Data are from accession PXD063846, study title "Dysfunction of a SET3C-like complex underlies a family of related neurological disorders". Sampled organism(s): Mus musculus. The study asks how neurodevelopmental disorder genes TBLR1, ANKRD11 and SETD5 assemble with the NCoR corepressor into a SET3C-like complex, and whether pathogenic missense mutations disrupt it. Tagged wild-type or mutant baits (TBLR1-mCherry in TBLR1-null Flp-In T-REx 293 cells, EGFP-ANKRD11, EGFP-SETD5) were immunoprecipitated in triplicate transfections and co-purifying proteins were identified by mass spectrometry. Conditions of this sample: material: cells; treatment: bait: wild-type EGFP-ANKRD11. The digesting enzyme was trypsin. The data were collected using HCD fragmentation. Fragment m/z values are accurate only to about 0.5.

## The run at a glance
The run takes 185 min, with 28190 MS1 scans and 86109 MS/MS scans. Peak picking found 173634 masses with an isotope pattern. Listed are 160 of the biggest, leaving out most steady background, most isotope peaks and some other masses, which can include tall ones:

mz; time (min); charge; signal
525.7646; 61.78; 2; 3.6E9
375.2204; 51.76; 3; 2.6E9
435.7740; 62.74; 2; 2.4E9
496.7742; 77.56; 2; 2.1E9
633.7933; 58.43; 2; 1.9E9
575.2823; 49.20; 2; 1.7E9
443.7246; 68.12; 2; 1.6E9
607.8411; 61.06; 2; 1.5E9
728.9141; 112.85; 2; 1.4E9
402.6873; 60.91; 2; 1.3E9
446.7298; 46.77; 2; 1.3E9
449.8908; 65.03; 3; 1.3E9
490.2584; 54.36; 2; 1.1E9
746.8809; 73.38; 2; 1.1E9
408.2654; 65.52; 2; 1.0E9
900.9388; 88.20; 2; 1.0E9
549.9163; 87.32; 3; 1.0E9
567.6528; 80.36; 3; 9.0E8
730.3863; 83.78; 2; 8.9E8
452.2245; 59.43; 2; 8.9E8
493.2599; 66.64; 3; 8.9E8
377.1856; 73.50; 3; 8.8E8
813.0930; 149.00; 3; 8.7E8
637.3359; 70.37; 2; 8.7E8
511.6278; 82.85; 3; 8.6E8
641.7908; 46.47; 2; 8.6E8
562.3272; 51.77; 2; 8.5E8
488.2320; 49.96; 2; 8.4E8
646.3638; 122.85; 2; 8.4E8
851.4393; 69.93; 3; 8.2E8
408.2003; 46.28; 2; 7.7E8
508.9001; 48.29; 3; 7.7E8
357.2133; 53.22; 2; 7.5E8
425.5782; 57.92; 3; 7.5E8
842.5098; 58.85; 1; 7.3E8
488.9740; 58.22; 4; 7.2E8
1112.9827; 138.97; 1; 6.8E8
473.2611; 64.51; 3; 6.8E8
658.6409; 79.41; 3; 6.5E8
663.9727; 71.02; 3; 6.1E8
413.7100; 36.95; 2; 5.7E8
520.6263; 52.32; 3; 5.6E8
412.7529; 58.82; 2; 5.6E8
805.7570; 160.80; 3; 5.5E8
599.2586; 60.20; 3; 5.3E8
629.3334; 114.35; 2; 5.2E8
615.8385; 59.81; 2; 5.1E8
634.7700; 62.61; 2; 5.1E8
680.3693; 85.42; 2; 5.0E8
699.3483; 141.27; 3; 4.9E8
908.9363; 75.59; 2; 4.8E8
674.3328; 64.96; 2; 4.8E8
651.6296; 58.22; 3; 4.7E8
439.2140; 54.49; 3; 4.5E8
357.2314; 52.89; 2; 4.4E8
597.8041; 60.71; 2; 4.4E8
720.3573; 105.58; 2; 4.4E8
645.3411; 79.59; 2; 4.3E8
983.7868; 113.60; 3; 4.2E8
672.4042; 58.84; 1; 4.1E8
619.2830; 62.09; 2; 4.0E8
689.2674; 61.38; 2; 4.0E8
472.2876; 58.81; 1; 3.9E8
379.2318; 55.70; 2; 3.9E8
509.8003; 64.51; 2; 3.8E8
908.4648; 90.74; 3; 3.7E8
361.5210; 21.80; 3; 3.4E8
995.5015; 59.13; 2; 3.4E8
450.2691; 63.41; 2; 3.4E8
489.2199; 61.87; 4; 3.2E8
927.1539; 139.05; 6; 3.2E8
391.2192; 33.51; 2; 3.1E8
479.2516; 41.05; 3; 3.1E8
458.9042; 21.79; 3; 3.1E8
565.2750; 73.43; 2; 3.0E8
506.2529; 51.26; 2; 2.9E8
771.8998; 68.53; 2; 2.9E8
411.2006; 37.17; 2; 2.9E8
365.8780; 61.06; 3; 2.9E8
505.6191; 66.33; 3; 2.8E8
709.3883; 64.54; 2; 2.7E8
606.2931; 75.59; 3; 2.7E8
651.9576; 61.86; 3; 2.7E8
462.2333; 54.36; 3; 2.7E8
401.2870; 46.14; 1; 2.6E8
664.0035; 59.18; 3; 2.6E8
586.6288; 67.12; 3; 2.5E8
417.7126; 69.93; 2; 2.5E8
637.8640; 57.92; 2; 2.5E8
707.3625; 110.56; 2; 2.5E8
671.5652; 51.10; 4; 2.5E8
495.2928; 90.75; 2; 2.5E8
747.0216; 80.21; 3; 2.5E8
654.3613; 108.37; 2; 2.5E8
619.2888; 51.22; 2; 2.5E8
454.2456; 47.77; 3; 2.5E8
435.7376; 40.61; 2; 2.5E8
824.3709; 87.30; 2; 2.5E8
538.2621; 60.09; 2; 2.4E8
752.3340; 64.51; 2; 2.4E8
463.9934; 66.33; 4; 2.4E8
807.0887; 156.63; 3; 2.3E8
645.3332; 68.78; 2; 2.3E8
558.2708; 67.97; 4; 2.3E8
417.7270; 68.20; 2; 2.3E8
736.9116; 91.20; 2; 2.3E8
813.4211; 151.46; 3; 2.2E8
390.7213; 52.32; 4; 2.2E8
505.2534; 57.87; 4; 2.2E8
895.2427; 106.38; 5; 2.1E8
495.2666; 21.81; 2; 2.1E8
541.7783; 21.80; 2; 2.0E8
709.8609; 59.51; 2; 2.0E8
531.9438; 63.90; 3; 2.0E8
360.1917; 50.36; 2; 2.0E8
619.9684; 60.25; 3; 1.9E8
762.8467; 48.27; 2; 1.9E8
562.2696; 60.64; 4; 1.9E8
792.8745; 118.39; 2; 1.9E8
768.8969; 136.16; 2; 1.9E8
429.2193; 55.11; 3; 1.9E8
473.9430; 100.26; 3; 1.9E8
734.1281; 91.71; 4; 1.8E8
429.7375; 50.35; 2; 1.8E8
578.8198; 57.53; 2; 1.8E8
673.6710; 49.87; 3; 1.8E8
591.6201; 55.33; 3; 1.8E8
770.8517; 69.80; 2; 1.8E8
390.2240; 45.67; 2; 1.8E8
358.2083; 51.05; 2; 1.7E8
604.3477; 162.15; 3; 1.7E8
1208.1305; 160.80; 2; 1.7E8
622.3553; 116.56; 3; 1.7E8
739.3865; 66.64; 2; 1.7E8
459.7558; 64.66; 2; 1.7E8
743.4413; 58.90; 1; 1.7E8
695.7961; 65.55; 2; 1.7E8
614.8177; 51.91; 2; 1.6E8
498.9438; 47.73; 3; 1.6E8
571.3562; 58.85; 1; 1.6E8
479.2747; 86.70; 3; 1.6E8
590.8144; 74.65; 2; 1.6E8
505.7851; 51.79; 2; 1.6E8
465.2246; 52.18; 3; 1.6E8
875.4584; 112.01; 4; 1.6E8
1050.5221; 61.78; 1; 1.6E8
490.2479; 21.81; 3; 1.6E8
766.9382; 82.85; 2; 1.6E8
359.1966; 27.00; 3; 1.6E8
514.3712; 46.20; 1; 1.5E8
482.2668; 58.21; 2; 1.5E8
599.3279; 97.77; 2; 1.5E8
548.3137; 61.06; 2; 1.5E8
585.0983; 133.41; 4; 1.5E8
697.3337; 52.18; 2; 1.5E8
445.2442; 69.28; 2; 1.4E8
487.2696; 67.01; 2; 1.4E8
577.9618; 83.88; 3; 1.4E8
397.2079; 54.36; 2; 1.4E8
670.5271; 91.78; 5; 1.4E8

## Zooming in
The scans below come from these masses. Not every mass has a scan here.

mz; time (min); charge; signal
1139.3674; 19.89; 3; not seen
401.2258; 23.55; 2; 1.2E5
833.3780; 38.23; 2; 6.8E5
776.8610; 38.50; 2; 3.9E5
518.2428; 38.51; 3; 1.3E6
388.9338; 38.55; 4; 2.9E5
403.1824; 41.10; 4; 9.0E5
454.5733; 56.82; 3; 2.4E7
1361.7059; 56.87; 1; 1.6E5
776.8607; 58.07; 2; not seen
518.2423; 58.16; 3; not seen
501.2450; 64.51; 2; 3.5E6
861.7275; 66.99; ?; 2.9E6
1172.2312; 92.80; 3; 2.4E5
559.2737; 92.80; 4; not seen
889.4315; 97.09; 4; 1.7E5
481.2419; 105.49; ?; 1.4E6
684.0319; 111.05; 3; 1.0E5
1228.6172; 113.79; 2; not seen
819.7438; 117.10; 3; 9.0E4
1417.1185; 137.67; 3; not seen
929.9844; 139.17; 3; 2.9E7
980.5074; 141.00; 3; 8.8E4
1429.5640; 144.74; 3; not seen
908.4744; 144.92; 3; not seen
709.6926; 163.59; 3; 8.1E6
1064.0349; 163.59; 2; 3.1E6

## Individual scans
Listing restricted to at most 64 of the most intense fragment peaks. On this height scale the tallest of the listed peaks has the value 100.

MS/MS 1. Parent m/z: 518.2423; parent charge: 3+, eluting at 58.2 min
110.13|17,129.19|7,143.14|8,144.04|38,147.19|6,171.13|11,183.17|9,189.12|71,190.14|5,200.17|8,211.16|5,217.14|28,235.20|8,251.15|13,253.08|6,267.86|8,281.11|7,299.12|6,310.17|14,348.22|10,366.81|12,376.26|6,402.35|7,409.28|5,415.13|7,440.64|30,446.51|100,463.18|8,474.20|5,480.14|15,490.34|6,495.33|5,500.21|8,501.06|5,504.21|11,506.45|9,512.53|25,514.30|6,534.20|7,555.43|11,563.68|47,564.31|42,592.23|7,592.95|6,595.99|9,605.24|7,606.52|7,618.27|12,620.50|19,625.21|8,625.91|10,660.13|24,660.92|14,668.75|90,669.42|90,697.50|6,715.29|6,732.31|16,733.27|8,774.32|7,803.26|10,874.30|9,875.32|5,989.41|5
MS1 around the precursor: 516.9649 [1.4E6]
First choice: DTPLHDAANNGHYK
Posterior probability: 99%
Not ruled out: none close
Ion assignments: 147.19 y1, 310.17 y2, 504.21 y4, 618.27 y5, 732.31 y6, 803.26 y7, 874.30 y8, 989.41 y9, 495.33 y9++, 563.68 y10++, 620.50 y11++, 668.75 y12++, 446.51 y12+++, 480.14 y13+++, 217.14 b2, 715.29 y6-NH3, 189.12 a2, 366.81 y6++ or b7-H2O++, 512.53 parent-H2O+++, 110.13 H immonium, 733.27 y6 isotope, 875.32 y8 isotope

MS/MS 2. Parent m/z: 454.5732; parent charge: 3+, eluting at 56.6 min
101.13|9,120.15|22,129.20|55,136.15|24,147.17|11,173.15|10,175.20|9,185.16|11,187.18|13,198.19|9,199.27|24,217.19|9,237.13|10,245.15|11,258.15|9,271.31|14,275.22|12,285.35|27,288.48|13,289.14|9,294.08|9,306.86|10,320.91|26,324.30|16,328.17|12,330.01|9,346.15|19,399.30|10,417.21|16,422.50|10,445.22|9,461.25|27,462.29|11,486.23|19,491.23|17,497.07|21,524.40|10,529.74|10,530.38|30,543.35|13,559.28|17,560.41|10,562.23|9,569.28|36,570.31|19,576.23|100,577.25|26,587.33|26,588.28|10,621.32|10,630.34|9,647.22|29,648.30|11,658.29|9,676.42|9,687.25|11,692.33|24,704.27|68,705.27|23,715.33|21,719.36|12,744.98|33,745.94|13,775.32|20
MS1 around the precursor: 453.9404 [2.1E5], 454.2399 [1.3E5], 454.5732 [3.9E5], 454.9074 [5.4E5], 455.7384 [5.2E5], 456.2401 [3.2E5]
First choice: GKEASGGAKNLDSK
Posterior probability: 95%
Not ruled out: none close
Ion assignments: 147.17 y1, 576.23 y5, 704.27 y6, 775.32 y7, 524.40 y11++, 237.13 b5++, 530.38 b6, 587.33 b7, 294.08 b7++, 658.29 b8, 129.20 y1-H2O, 569.28 b7-H2O, 577.25 y5 isotope, 588.28 b7 isotope, 705.27 y6 isotope

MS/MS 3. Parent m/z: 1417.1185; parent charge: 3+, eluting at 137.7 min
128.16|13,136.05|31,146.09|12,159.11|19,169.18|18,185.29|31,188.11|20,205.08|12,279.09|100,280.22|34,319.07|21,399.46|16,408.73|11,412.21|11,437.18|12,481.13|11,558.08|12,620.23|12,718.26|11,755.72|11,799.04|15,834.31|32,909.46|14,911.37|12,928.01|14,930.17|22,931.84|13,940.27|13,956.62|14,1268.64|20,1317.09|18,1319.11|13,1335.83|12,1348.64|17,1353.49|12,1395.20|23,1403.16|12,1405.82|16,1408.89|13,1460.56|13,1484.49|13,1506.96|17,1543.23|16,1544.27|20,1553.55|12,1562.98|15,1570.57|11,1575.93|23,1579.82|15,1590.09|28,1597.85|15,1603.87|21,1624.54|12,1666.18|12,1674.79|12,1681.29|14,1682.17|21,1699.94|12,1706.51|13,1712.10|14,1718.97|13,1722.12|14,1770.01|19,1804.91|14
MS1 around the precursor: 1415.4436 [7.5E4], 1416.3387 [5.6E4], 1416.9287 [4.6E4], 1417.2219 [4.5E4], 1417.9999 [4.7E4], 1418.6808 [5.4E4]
First choice: unassigned

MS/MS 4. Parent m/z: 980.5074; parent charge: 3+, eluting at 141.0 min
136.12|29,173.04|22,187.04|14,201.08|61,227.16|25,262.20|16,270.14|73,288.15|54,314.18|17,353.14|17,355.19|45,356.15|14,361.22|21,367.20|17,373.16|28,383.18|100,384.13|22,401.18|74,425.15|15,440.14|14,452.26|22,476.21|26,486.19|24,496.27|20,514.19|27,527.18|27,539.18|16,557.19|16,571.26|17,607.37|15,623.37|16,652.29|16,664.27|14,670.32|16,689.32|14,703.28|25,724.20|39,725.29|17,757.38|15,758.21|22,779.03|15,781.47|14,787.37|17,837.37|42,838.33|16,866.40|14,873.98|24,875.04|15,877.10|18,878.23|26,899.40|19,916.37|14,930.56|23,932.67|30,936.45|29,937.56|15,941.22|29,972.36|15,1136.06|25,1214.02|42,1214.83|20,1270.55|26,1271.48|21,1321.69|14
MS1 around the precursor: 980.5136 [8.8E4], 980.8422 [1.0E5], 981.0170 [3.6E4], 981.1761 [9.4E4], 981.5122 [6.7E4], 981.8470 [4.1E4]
First choice: AESLIGVYPEQGDC[Carbamidomethyl]VISK[Carbamidomethyl]VLTFDLTK
Posterior probability: 70%
Not ruled out: none close
Ion assignments: 361.22 y3, 476.21 y4, 623.37 y5, 724.20 y6, 837.37 y7, 936.45 y8, 1321.69 y11, 877.10 y15++, 941.22 y16++, 703.28 y18+++, 1136.06 y19++, 1214.02 y21++, 201.08 b2, 288.15 b3, 401.18 b4, 514.19 b5, 571.26 b6, 670.32 b7, 930.56 b9, 866.40 b16++, 270.14 b3-H2O, 383.18 b4-H2O, 496.27 b5-H2O, 652.29 b7-H2O, 173.04 a2, 373.16 a4, 486.19 a5, 136.12 Y immonium, 384.13 b4-H2O isotope, 725.29 y6 isotope, 838.33 y7 isotope, 937.56 y8 isotope

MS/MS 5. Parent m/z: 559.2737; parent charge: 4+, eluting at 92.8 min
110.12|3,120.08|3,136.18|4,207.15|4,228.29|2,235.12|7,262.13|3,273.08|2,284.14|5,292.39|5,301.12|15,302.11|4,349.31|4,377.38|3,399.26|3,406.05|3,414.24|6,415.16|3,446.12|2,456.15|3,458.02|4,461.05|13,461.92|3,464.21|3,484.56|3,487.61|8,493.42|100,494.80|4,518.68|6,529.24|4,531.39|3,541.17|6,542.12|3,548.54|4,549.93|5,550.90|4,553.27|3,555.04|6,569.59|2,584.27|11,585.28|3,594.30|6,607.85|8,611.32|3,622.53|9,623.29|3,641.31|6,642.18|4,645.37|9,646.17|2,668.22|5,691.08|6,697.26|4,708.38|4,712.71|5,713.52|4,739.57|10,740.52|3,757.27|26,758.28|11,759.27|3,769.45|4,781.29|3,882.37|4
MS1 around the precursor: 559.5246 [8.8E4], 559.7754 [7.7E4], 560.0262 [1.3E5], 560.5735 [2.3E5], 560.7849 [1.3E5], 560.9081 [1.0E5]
First choice: YHIDLDPHFND[Carbamidomethyl]ILGQHSR
Posterior probability: 50%
Not ruled out: YHIDLDPH[Carbamidomethyl]FNDILGQHSR (15%); YHIDLDPHFNDILGQH[Carbamidomethyl]SR (5%)
Same sequence; the site is what is uncertain.
Ion assignments for the first candidate: 262.13 y2, 399.26 y3, 584.27 y5, 697.26 y6, 622.53 y10++, 461.05 y11+++, 739.57 y12++, 493.42 y12+++, 645.37 y16+++, 301.12 b2, 414.24 b3, 529.24 b4, 757.27 b6, 273.08 a2, 110.12 H immonium, 120.08 F immonium, 585.28 y5 isotope, 758.28 b6 isotope

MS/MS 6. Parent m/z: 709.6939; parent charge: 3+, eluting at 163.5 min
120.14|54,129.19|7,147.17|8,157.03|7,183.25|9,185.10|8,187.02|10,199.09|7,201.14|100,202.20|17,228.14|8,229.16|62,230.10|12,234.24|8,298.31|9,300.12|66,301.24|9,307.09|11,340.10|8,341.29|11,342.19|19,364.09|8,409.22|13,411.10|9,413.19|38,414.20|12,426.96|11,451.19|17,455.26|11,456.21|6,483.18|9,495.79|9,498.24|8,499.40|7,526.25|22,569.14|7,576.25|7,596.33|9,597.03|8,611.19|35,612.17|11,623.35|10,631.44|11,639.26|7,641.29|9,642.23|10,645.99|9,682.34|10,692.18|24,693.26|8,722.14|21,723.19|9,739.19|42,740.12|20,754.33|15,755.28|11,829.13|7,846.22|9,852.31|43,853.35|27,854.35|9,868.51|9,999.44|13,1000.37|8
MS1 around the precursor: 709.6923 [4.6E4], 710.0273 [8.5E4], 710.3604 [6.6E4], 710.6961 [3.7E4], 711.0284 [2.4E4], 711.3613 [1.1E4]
First choice: DIALLDLINFFIQC[Carbamidomethyl]SGC[Carbamidomethyl]K
Posterior probability: 99%
Not ruled out: none close
Ion assignments: 147.17 y1, 307.09 y2, 364.09 y3, 451.19 y4, 611.19 y5, 739.19 y6, 852.31 y7, 999.44 y8, 229.16 b2, 300.12 b3, 413.19 b4, 526.25 b5, 641.29 b6, 754.33 b7, 129.19 y1-H2O, 623.35 b6-H2O, 201.14 a2, 498.24 a5, 120.14 F immonium, 414.20 b4 isotope, 612.17 y5 isotope, 740.12 y6 isotope, 853.35 y7 isotope, 1000.37 y8 isotope

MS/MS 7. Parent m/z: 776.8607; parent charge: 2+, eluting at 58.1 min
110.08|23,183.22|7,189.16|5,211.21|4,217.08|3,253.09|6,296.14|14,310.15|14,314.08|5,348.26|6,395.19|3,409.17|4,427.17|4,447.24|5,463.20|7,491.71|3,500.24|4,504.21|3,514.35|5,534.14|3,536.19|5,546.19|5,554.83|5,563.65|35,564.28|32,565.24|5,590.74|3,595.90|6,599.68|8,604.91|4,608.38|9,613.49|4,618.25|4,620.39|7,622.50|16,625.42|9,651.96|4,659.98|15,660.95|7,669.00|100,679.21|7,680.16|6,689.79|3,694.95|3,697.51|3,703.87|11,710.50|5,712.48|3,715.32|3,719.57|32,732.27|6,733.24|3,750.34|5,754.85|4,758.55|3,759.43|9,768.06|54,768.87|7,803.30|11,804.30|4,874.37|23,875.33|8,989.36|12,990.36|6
Same neutral mass as scan 1, at another charge and at about the same time. The peaks in common include that scan's y2, y4, y5, y7, y8, y9, y10++ and y12++.
First choice: DTPLHDAANNGHYK
Posterior probability: 99%
Not ruled out: none close
Ion assignments: 310.15 y2, 447.24 y3, 504.21 y4, 618.25 y5, 803.30 y7, 874.37 y8, 989.36 y9, 563.65 y10++, 669.00 y12++, 719.57 y13++, 217.08 b2, 314.08 b3, 427.17 b4, 564.28 b5, 679.21 b6, 750.34 b7, 622.50 b12++, 703.87 b13++, 715.32 y6-NH3, 659.98 y12-H2O++, 296.14 b3-H2O, 409.17 b4-H2O, 546.19 b5-H2O, 536.19 a5, 768.06 parent-H2O++, 110.08 H immonium, 565.24 b5 isotope, 804.30 y7 isotope, 875.33 y8 isotope, 990.36 y9 isotope

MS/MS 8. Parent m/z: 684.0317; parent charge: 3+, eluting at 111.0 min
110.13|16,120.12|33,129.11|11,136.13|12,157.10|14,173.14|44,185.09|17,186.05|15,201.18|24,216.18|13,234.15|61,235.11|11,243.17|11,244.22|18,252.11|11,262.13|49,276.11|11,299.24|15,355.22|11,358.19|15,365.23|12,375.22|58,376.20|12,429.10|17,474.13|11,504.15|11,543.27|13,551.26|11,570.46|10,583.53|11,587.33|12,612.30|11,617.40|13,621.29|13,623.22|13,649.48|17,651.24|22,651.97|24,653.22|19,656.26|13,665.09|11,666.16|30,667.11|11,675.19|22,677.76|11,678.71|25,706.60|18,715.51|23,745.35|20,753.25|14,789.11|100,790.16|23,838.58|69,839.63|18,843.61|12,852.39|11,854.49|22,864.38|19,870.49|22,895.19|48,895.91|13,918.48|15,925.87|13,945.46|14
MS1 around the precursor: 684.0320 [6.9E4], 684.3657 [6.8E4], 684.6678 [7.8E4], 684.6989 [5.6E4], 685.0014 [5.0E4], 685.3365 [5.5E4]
First choice: NFLVFQGAVESIAMK[Carbamidomethyl]NPK
Posterior probability: 70%
Not ruled out: none close
Ion assignments: 244.22 y2, 358.19 y3, 543.27 y4, 745.35 y6, 945.46 y8, 587.33 y10++, 623.22 y11++, 715.51 y13++, 789.11 y14++, 838.58 y15++, 895.19 y16++, 262.13 b2, 375.22 b3, 474.13 b4, 621.29 b5, 129.11 y1-H2O, 234.15 a2, 120.12 F immonium, 376.20 b3 isotope

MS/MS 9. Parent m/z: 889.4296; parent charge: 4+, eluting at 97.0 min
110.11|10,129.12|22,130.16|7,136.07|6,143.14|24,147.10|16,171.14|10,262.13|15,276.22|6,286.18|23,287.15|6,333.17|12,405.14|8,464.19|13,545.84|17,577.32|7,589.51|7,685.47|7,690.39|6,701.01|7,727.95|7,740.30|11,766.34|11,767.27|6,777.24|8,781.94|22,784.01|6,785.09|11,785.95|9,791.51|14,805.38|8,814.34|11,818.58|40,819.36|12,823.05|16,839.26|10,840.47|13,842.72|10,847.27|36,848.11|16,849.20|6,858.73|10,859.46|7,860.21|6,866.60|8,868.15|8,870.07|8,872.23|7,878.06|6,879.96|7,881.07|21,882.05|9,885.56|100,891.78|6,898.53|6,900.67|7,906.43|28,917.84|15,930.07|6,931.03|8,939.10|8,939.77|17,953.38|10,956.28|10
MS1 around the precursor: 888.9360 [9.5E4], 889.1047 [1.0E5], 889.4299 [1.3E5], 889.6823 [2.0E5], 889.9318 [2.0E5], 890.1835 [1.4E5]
First choice: GIDFKEDGNILGHK[Carbamidomethyl]LEYNYNSHNVYIMADK
Posterior probability: 40%
Not ruled out: GIDFKEDGNILGH[Carbamidomethyl]KLEYNYNSHNVYIMADK (20%)
Same sequence; the site is what is uncertain.
Ion assignments for the first candidate: 147.10 y1, 262.13 y2, 333.17 y3, 464.19 y4, 577.32 y5, 740.30 y6, 953.38 y8, 589.51 y10++, 727.95 y12++, 866.60 y14++, 931.03 y15++, 766.34 y18+++, 171.14 b2, 286.18 b3, 690.39 b6, 805.38 b7, 791.51 b14++, 906.43 b23+++, 129.12 y1-H2O, 143.14 a2, 785.09 y13++ or y19+++, 110.11 H immonium, 136.07 Y immonium

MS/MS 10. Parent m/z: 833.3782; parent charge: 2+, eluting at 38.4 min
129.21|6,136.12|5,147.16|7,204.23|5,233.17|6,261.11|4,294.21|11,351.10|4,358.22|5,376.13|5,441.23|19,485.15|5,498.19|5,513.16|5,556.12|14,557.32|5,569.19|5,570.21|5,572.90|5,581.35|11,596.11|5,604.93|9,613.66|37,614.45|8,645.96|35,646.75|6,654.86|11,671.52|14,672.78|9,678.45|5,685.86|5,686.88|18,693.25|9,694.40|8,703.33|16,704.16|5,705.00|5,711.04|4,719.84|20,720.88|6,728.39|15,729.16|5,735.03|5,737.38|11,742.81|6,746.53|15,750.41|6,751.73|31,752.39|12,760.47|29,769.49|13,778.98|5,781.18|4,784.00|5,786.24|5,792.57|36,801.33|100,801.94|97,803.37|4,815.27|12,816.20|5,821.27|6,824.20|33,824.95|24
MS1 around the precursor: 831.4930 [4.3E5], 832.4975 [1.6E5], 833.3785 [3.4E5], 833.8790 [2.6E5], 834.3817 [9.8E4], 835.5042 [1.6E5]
First choice: YPDHM[Oxidation]K[Carbamidomethyl]QHDFFK
Posterior probability: 45%
Not ruled out: YPDH[Carbamidomethyl]M[Oxidation]KQHDFFK (25%)
Same sequence; the site is what is uncertain.
Ion assignments for the first candidate: 147.16 y1, 294.21 y2, 441.23 y3, 556.12 y4, 693.25 y5, 821.27 y6, 645.96 y9++, 703.33 y10++, 751.73 y11++, 261.11 b2, 376.13 b3, 513.16 b4, 613.66 b9++, 686.88 b10++, 760.47 b11++, 803.37 y6-H2O, 358.22 b3-H2O, 233.17 a2, 485.15 a4, 824.20 parent-H2O++, 557.32 y4 isotope

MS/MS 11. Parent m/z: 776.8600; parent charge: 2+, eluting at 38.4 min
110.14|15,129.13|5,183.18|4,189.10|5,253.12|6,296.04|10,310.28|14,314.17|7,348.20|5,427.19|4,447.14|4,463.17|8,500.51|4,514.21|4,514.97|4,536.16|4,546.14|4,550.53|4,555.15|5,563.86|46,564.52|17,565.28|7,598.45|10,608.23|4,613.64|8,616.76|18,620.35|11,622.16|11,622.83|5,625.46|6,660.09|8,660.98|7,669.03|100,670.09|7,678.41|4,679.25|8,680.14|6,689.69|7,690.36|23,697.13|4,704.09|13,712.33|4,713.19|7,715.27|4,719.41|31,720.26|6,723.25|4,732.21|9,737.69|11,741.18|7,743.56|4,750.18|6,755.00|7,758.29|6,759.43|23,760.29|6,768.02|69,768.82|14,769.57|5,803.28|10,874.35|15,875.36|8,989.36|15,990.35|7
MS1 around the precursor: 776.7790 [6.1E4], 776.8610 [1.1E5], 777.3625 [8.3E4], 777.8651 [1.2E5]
Same neutral mass as scan 1, at another charge, but 20 min earlier. The peaks in common include that scan's y2, y6, y7, y8, y9, y10++, y11++ and y12++.
First choice: DTPLHDAANNGHYK
Posterior probability: 99%
Not ruled out: none close
Ion assignments: 310.28 y2, 447.14 y3, 732.21 y6, 803.28 y7, 874.35 y8, 989.36 y9, 563.86 y10++, 620.35 y11++, 669.03 y12++, 719.41 y13++, 314.17 b3, 427.19 b4, 679.25 b6, 750.18 b7, 622.16 b12++, 704.09 b13++, 129.13 y1-H2O, 715.27 y6-NH3, 296.04 b3-H2O, 546.14 b5-H2O, 189.10 a2, 536.16 a5, 768.02 parent-H2O++, 110.14 H immonium, 875.36 y8 isotope, 990.35 y9 isotope

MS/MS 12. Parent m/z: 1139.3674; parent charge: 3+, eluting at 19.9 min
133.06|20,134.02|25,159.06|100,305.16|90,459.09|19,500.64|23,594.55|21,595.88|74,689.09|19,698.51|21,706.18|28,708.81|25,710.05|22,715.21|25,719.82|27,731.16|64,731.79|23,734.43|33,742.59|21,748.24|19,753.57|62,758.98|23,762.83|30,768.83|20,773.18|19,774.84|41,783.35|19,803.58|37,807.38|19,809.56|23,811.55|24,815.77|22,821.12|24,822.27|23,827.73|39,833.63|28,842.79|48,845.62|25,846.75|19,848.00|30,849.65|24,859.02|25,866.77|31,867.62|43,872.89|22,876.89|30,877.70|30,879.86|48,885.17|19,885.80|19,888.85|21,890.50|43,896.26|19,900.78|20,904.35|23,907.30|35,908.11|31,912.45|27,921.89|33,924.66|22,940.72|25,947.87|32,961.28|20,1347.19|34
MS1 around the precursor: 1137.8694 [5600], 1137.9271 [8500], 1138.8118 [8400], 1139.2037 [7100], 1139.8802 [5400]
First choice: none found

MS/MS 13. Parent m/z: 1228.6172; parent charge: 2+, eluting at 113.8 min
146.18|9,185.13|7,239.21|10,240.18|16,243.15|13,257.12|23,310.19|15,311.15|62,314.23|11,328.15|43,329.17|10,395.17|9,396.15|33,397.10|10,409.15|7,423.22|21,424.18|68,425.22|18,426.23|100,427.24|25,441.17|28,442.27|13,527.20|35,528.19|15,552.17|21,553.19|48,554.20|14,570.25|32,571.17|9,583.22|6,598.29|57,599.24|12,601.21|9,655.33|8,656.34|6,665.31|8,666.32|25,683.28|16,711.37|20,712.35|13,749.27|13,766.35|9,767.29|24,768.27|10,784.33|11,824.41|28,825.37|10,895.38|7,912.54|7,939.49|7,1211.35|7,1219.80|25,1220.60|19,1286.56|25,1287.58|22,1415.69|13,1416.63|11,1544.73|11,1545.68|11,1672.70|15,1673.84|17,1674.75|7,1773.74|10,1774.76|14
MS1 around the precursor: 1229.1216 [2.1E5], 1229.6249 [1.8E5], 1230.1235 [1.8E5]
First choice: QQAIELTQEEPYSDIIATPGPR
Posterior probability: 99%
Not ruled out: none close
Ion assignments: 329.17 y3, 426.23 y4, 527.20 y5, 598.29 y6, 711.37 y7, 824.41 y8, 939.49 y9, 1286.56 y12, 1415.69 y13, 1544.73 y14, 1672.70 y15, 1773.74 y16, 257.12 b2, 328.15 b3, 441.17 b4, 570.25 b5, 683.28 b6, 784.33 b7, 912.54 b8, 311.15 y3-H2O, 409.15 y4-NH3, 239.21 b2-H2O, 240.18 b2-NH3, 310.19 b3-H2O, 423.22 b4-H2O, 424.18 b4-NH3, 552.17 b5-H2O, 553.19 b5-NH3, 665.31 b6-H2O, 666.32 b6-NH3, 766.35 b7-H2O, 767.29 b7-NH3, 895.38 b8-NH3, 655.33 a6, 1219.80 parent-H2O++, 425.22 b4-NH3 isotope, 427.24 y4 isotope, 528.19 y5 isotope, 554.20 b5-NH3 isotope, 571.17 b5 isotope, 599.24 y6 isotope, 768.27 b7-NH3 isotope, 825.37 y8 isotope, 1287.58 y12 isotope, 1416.63 y13 isotope, 1545.68 y14 isotope, 1673.84 y15 isotope

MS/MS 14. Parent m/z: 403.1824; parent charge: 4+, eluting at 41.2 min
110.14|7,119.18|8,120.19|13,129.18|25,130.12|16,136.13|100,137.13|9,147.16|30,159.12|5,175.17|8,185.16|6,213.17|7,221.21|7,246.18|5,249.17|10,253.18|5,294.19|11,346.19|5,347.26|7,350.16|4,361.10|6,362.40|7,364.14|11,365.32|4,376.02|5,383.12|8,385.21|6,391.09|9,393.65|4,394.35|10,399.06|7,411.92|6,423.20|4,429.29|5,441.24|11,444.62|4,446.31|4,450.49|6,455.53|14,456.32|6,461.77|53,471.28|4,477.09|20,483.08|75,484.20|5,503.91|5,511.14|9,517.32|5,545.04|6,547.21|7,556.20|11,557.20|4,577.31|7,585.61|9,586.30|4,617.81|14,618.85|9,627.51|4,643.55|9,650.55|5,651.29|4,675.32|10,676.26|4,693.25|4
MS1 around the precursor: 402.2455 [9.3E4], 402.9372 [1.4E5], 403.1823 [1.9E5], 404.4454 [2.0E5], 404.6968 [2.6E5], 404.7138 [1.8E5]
First choice: YPDHM[Oxidation]KQ[Deamidated]HDFFK
Posterior probability: 95%
Not ruled out: none close
Ion assignments: 147.16 y1, 294.19 y2, 441.24 y3, 556.20 y4, 693.25 y5, 617.81 y9++, 483.08 y11+++, 376.02 b3, 585.61 b9++, 129.18 y1-H2O, 675.32 y10++ or y5-H2O, 110.14 H immonium, 120.19 F immonium, 136.13 Y immonium, 557.20 y4 isotope

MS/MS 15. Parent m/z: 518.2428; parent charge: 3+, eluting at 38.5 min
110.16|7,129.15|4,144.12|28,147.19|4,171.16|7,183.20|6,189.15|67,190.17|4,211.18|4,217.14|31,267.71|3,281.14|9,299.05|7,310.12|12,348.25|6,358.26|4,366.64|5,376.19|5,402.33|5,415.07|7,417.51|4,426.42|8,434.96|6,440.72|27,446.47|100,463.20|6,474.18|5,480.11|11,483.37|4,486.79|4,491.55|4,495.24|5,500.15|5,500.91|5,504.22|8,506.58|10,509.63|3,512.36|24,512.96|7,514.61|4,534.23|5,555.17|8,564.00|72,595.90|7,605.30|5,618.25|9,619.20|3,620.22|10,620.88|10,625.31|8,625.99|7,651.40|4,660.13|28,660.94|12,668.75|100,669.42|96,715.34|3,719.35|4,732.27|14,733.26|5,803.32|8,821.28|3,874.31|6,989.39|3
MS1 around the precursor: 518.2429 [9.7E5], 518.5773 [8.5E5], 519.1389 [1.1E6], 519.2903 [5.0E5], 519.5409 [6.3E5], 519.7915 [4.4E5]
Same neutral mass as scan 7, in a different charge state, but 20 min earlier. Recurring here: that scan's y4, y5, y7, y8, y9, y10++, y12++ and y13++.
First choice: DTPLHDAANNGHYK
Posterior probability: 99%
Not ruled out: none close
Ion assignments: 147.19 y1, 310.12 y2, 504.22 y4, 618.25 y5, 732.27 y6, 803.32 y7, 874.31 y8, 989.39 y9, 495.24 y9++, 564.00 y10++, 620.22 y11++, 668.75 y12++, 446.47 y12+++, 719.35 y13++, 480.11 y13+++, 217.14 b2, 821.28 b8, 189.15 a2, 555.17 y10-NH3++ or y10-H2O++, 512.36 parent-H2O+++, 110.16 H immonium, 619.20 y5 isotope, 733.26 y6 isotope

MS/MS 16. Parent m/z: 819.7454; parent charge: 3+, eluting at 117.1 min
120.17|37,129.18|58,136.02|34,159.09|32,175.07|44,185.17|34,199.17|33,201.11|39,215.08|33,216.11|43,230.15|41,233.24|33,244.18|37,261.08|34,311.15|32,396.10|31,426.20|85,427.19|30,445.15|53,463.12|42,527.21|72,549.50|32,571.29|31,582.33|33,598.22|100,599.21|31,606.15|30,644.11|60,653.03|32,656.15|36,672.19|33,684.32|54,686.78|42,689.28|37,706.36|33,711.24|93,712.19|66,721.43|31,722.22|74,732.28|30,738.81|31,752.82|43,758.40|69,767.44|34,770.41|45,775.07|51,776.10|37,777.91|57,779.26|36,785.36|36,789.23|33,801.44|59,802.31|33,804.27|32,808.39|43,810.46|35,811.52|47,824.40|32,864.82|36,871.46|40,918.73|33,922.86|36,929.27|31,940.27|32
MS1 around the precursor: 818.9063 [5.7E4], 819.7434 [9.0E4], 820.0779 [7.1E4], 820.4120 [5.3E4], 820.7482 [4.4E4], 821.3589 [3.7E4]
Relative to scan 13, the neutral mass is about 0.99 Da heavier. Shared peaks include scan 13's y4, y5, y6, y7 and y8.
First choice: QQ[Deamidated]AIELTQEEPYSDIIATPGPR
Posterior probability: 60%
Not ruled out: Q[Deamidated]QAIELTQEEPYSDIIATPGPR (15%)
Same sequence; the site is what is uncertain.
Ion assignments for the first candidate: 175.07 y1, 426.20 y4, 527.21 y5, 598.22 y6, 711.24 y7, 824.40 y8, 644.11 y12++, 571.29 b5, 684.32 b6, 785.36 b7, 230.15 a2, 136.02 Y immonium, 427.19 y4 isotope, 599.21 y6 isotope

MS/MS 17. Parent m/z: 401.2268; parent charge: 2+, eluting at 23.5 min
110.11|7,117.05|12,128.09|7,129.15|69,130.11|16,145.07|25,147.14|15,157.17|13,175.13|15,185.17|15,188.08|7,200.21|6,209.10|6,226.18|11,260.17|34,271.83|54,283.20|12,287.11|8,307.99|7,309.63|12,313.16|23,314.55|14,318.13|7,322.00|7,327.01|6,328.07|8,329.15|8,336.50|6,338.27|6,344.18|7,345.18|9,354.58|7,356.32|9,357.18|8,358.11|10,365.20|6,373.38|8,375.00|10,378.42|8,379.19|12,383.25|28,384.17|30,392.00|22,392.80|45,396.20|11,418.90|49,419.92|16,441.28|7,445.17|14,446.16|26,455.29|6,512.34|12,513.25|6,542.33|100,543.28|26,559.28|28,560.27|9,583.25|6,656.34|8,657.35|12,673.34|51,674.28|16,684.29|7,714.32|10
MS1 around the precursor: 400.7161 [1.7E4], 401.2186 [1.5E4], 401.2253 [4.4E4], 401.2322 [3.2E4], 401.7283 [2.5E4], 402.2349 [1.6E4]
First choice: SGDPK[Carbamidomethyl]LK
Posterior probability: 70%
Not ruled out: none close
Ion assignments: 147.14 y1, 260.17 y2, 445.17 y3, 542.33 y4, 657.35 y5, 714.32 y6, 145.07 b2, 129.15 y1-H2O, 128.09 b2-NH3, 117.05 a2, 271.83 y4++ or b5++, 543.28 y4 isotope

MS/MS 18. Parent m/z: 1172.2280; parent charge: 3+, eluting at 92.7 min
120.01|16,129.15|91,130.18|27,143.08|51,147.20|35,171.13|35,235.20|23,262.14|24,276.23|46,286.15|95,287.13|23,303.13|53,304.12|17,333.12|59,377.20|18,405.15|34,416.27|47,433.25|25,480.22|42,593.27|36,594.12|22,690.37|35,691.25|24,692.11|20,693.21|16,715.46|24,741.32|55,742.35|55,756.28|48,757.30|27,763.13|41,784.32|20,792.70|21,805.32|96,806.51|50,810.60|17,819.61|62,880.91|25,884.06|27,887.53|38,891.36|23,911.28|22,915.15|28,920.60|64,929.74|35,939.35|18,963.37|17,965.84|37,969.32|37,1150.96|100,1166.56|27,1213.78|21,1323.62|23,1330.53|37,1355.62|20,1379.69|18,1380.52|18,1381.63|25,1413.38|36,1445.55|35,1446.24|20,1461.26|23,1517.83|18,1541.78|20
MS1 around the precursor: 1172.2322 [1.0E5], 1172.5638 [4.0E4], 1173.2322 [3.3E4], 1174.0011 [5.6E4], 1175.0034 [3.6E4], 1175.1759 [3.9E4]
First choice: GIDFKEDGNILGHKLEYNYN[Deamidated]SHNVYIM[Oxidation]ADK
Posterior probability: 45%
Not ruled out: GIDFKEDGNILGHKLEYN[Deamidated]YNSHNVYIM[Oxidation]ADK (30%)
Same sequence; the site is what is uncertain.
Ion assignments for the first candidate: 147.20 y1, 262.14 y2, 333.12 y3, 480.22 y4, 593.27 y5, 756.28 y6, 969.32 y8, 939.35 y15++, 1213.78 y20++, 1355.62 y23++, 1413.38 y24++, 1541.78 y26++, 171.13 b2, 286.15 b3, 433.25 b4, 690.37 b6, 805.32 b7, 763.13 b14++, 819.61 b15++, 884.06 b16++, 965.84 b17++, 1330.53 b23++, 887.53 b23+++, 1380.52 b24++, 920.60 b24+++, 129.15 y1-H2O, 1379.69 b13-NH3, 810.60 b15-H2O++, 143.08 a2, 1166.56 parent-H2O+++, 120.01 F immonium, 757.30 y6 isotope, 806.51 b7 isotope

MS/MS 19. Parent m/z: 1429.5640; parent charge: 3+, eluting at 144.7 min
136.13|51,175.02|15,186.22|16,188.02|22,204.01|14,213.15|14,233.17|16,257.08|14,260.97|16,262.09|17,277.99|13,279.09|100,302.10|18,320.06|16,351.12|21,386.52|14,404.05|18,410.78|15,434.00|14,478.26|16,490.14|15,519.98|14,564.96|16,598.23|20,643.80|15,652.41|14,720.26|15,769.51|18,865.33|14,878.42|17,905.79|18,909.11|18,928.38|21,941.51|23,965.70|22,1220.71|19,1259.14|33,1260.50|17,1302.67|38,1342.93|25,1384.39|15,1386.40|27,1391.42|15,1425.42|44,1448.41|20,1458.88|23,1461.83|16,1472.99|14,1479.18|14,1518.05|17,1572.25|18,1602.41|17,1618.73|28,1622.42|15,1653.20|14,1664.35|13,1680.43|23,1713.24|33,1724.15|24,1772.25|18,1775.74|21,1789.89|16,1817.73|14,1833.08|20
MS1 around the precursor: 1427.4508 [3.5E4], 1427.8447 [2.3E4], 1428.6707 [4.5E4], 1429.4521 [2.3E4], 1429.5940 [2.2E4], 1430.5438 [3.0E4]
First choice: unknown

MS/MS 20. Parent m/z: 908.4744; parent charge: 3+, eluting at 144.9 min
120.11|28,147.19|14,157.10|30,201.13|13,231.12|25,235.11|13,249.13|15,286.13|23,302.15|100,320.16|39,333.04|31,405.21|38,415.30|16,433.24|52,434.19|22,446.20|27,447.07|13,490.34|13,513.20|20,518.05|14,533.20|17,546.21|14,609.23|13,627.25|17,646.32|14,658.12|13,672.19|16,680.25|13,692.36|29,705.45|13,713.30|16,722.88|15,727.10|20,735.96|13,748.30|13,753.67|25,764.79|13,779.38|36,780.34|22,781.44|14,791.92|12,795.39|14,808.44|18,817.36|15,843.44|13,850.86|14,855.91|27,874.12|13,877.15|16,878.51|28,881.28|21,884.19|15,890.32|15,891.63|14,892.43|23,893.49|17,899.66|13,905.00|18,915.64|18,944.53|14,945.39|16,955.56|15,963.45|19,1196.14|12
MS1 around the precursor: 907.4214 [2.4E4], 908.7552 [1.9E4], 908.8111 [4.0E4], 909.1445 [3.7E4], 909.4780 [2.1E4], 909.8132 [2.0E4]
First choice: FTAIIGPNGSGK[Carbamidomethyl]SNLMDAISFVLGEK
Posterior probability: 25%
Not ruled out: FTAIIGPNGSGKSNLM[Carbamidomethyl]DAISFVLGEK (5%)
Same sequence; the site is what is uncertain.
Ion assignments for the first candidate: 147.19 y1, 333.04 y3, 446.20 y4, 692.36 y6, 779.38 y7, 892.43 y8, 963.45 y9, 955.56 y18++, 249.13 b2, 320.16 b3, 433.24 b4, 546.21 b5, 1196.14 b23++, 405.21 a4, 843.44 a9, 302.15 b6++ or b3-H2O, 120.11 F immonium, 780.34 y7 isotope

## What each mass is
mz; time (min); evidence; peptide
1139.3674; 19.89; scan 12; unknown
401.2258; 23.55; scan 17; SGDPK[Carbamidomethyl]LK (uncertain)
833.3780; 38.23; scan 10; YPDHM[Oxidation]K[Carbamidomethyl]QHDFFK (only a guess)
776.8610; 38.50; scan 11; DTPLHDAANNGHYK
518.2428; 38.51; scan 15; DTPLHDAANNGHYK
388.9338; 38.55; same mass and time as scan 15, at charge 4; DTPLHDAANNGHYK
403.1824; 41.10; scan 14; YPDHM[Oxidation]KQ[Deamidated]HDFFK
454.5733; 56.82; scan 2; GKEASGGAKNLDSK
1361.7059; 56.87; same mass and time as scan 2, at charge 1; GKEASGGAKNLDSK
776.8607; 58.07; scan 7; DTPLHDAANNGHYK
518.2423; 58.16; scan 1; DTPLHDAANNGHYK
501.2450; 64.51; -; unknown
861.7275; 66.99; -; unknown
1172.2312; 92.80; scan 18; GIDFKEDGNILGHKLEYNYN[Deamidated]SHNVYIM[Oxidation]ADK (only a guess)
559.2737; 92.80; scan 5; YHIDLDPHFND[Carbamidomethyl]ILGQHSR (uncertain)
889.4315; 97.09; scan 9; GIDFKEDGNILGHK[Carbamidomethyl]LEYNYNSHNVYIMADK (only a guess)
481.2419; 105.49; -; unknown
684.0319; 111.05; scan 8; NFLVFQGAVESIAMK[Carbamidomethyl]NPK (uncertain)
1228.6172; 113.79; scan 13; QQAIELTQEEPYSDIIATPGPR
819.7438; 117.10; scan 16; QQ[Deamidated]AIELTQEEPYSDIIATPGPR (uncertain)
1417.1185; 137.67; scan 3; unknown
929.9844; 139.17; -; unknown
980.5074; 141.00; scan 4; AESLIGVYPEQGDC[Carbamidomethyl]VISK[Carbamidomethyl]VLTFDLTK (uncertain)
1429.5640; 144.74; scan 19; unknown
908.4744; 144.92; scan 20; FTAIIGPNGSGK[Carbamidomethyl]SNLMDAISFVLGEK (only a guess)
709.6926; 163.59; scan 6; DIALLDLINFFIQC[Carbamidomethyl]SGC[Carbamidomethyl]K
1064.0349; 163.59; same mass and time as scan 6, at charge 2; DIALLDLINFFIQC[Carbamidomethyl]SGC[Carbamidomethyl]K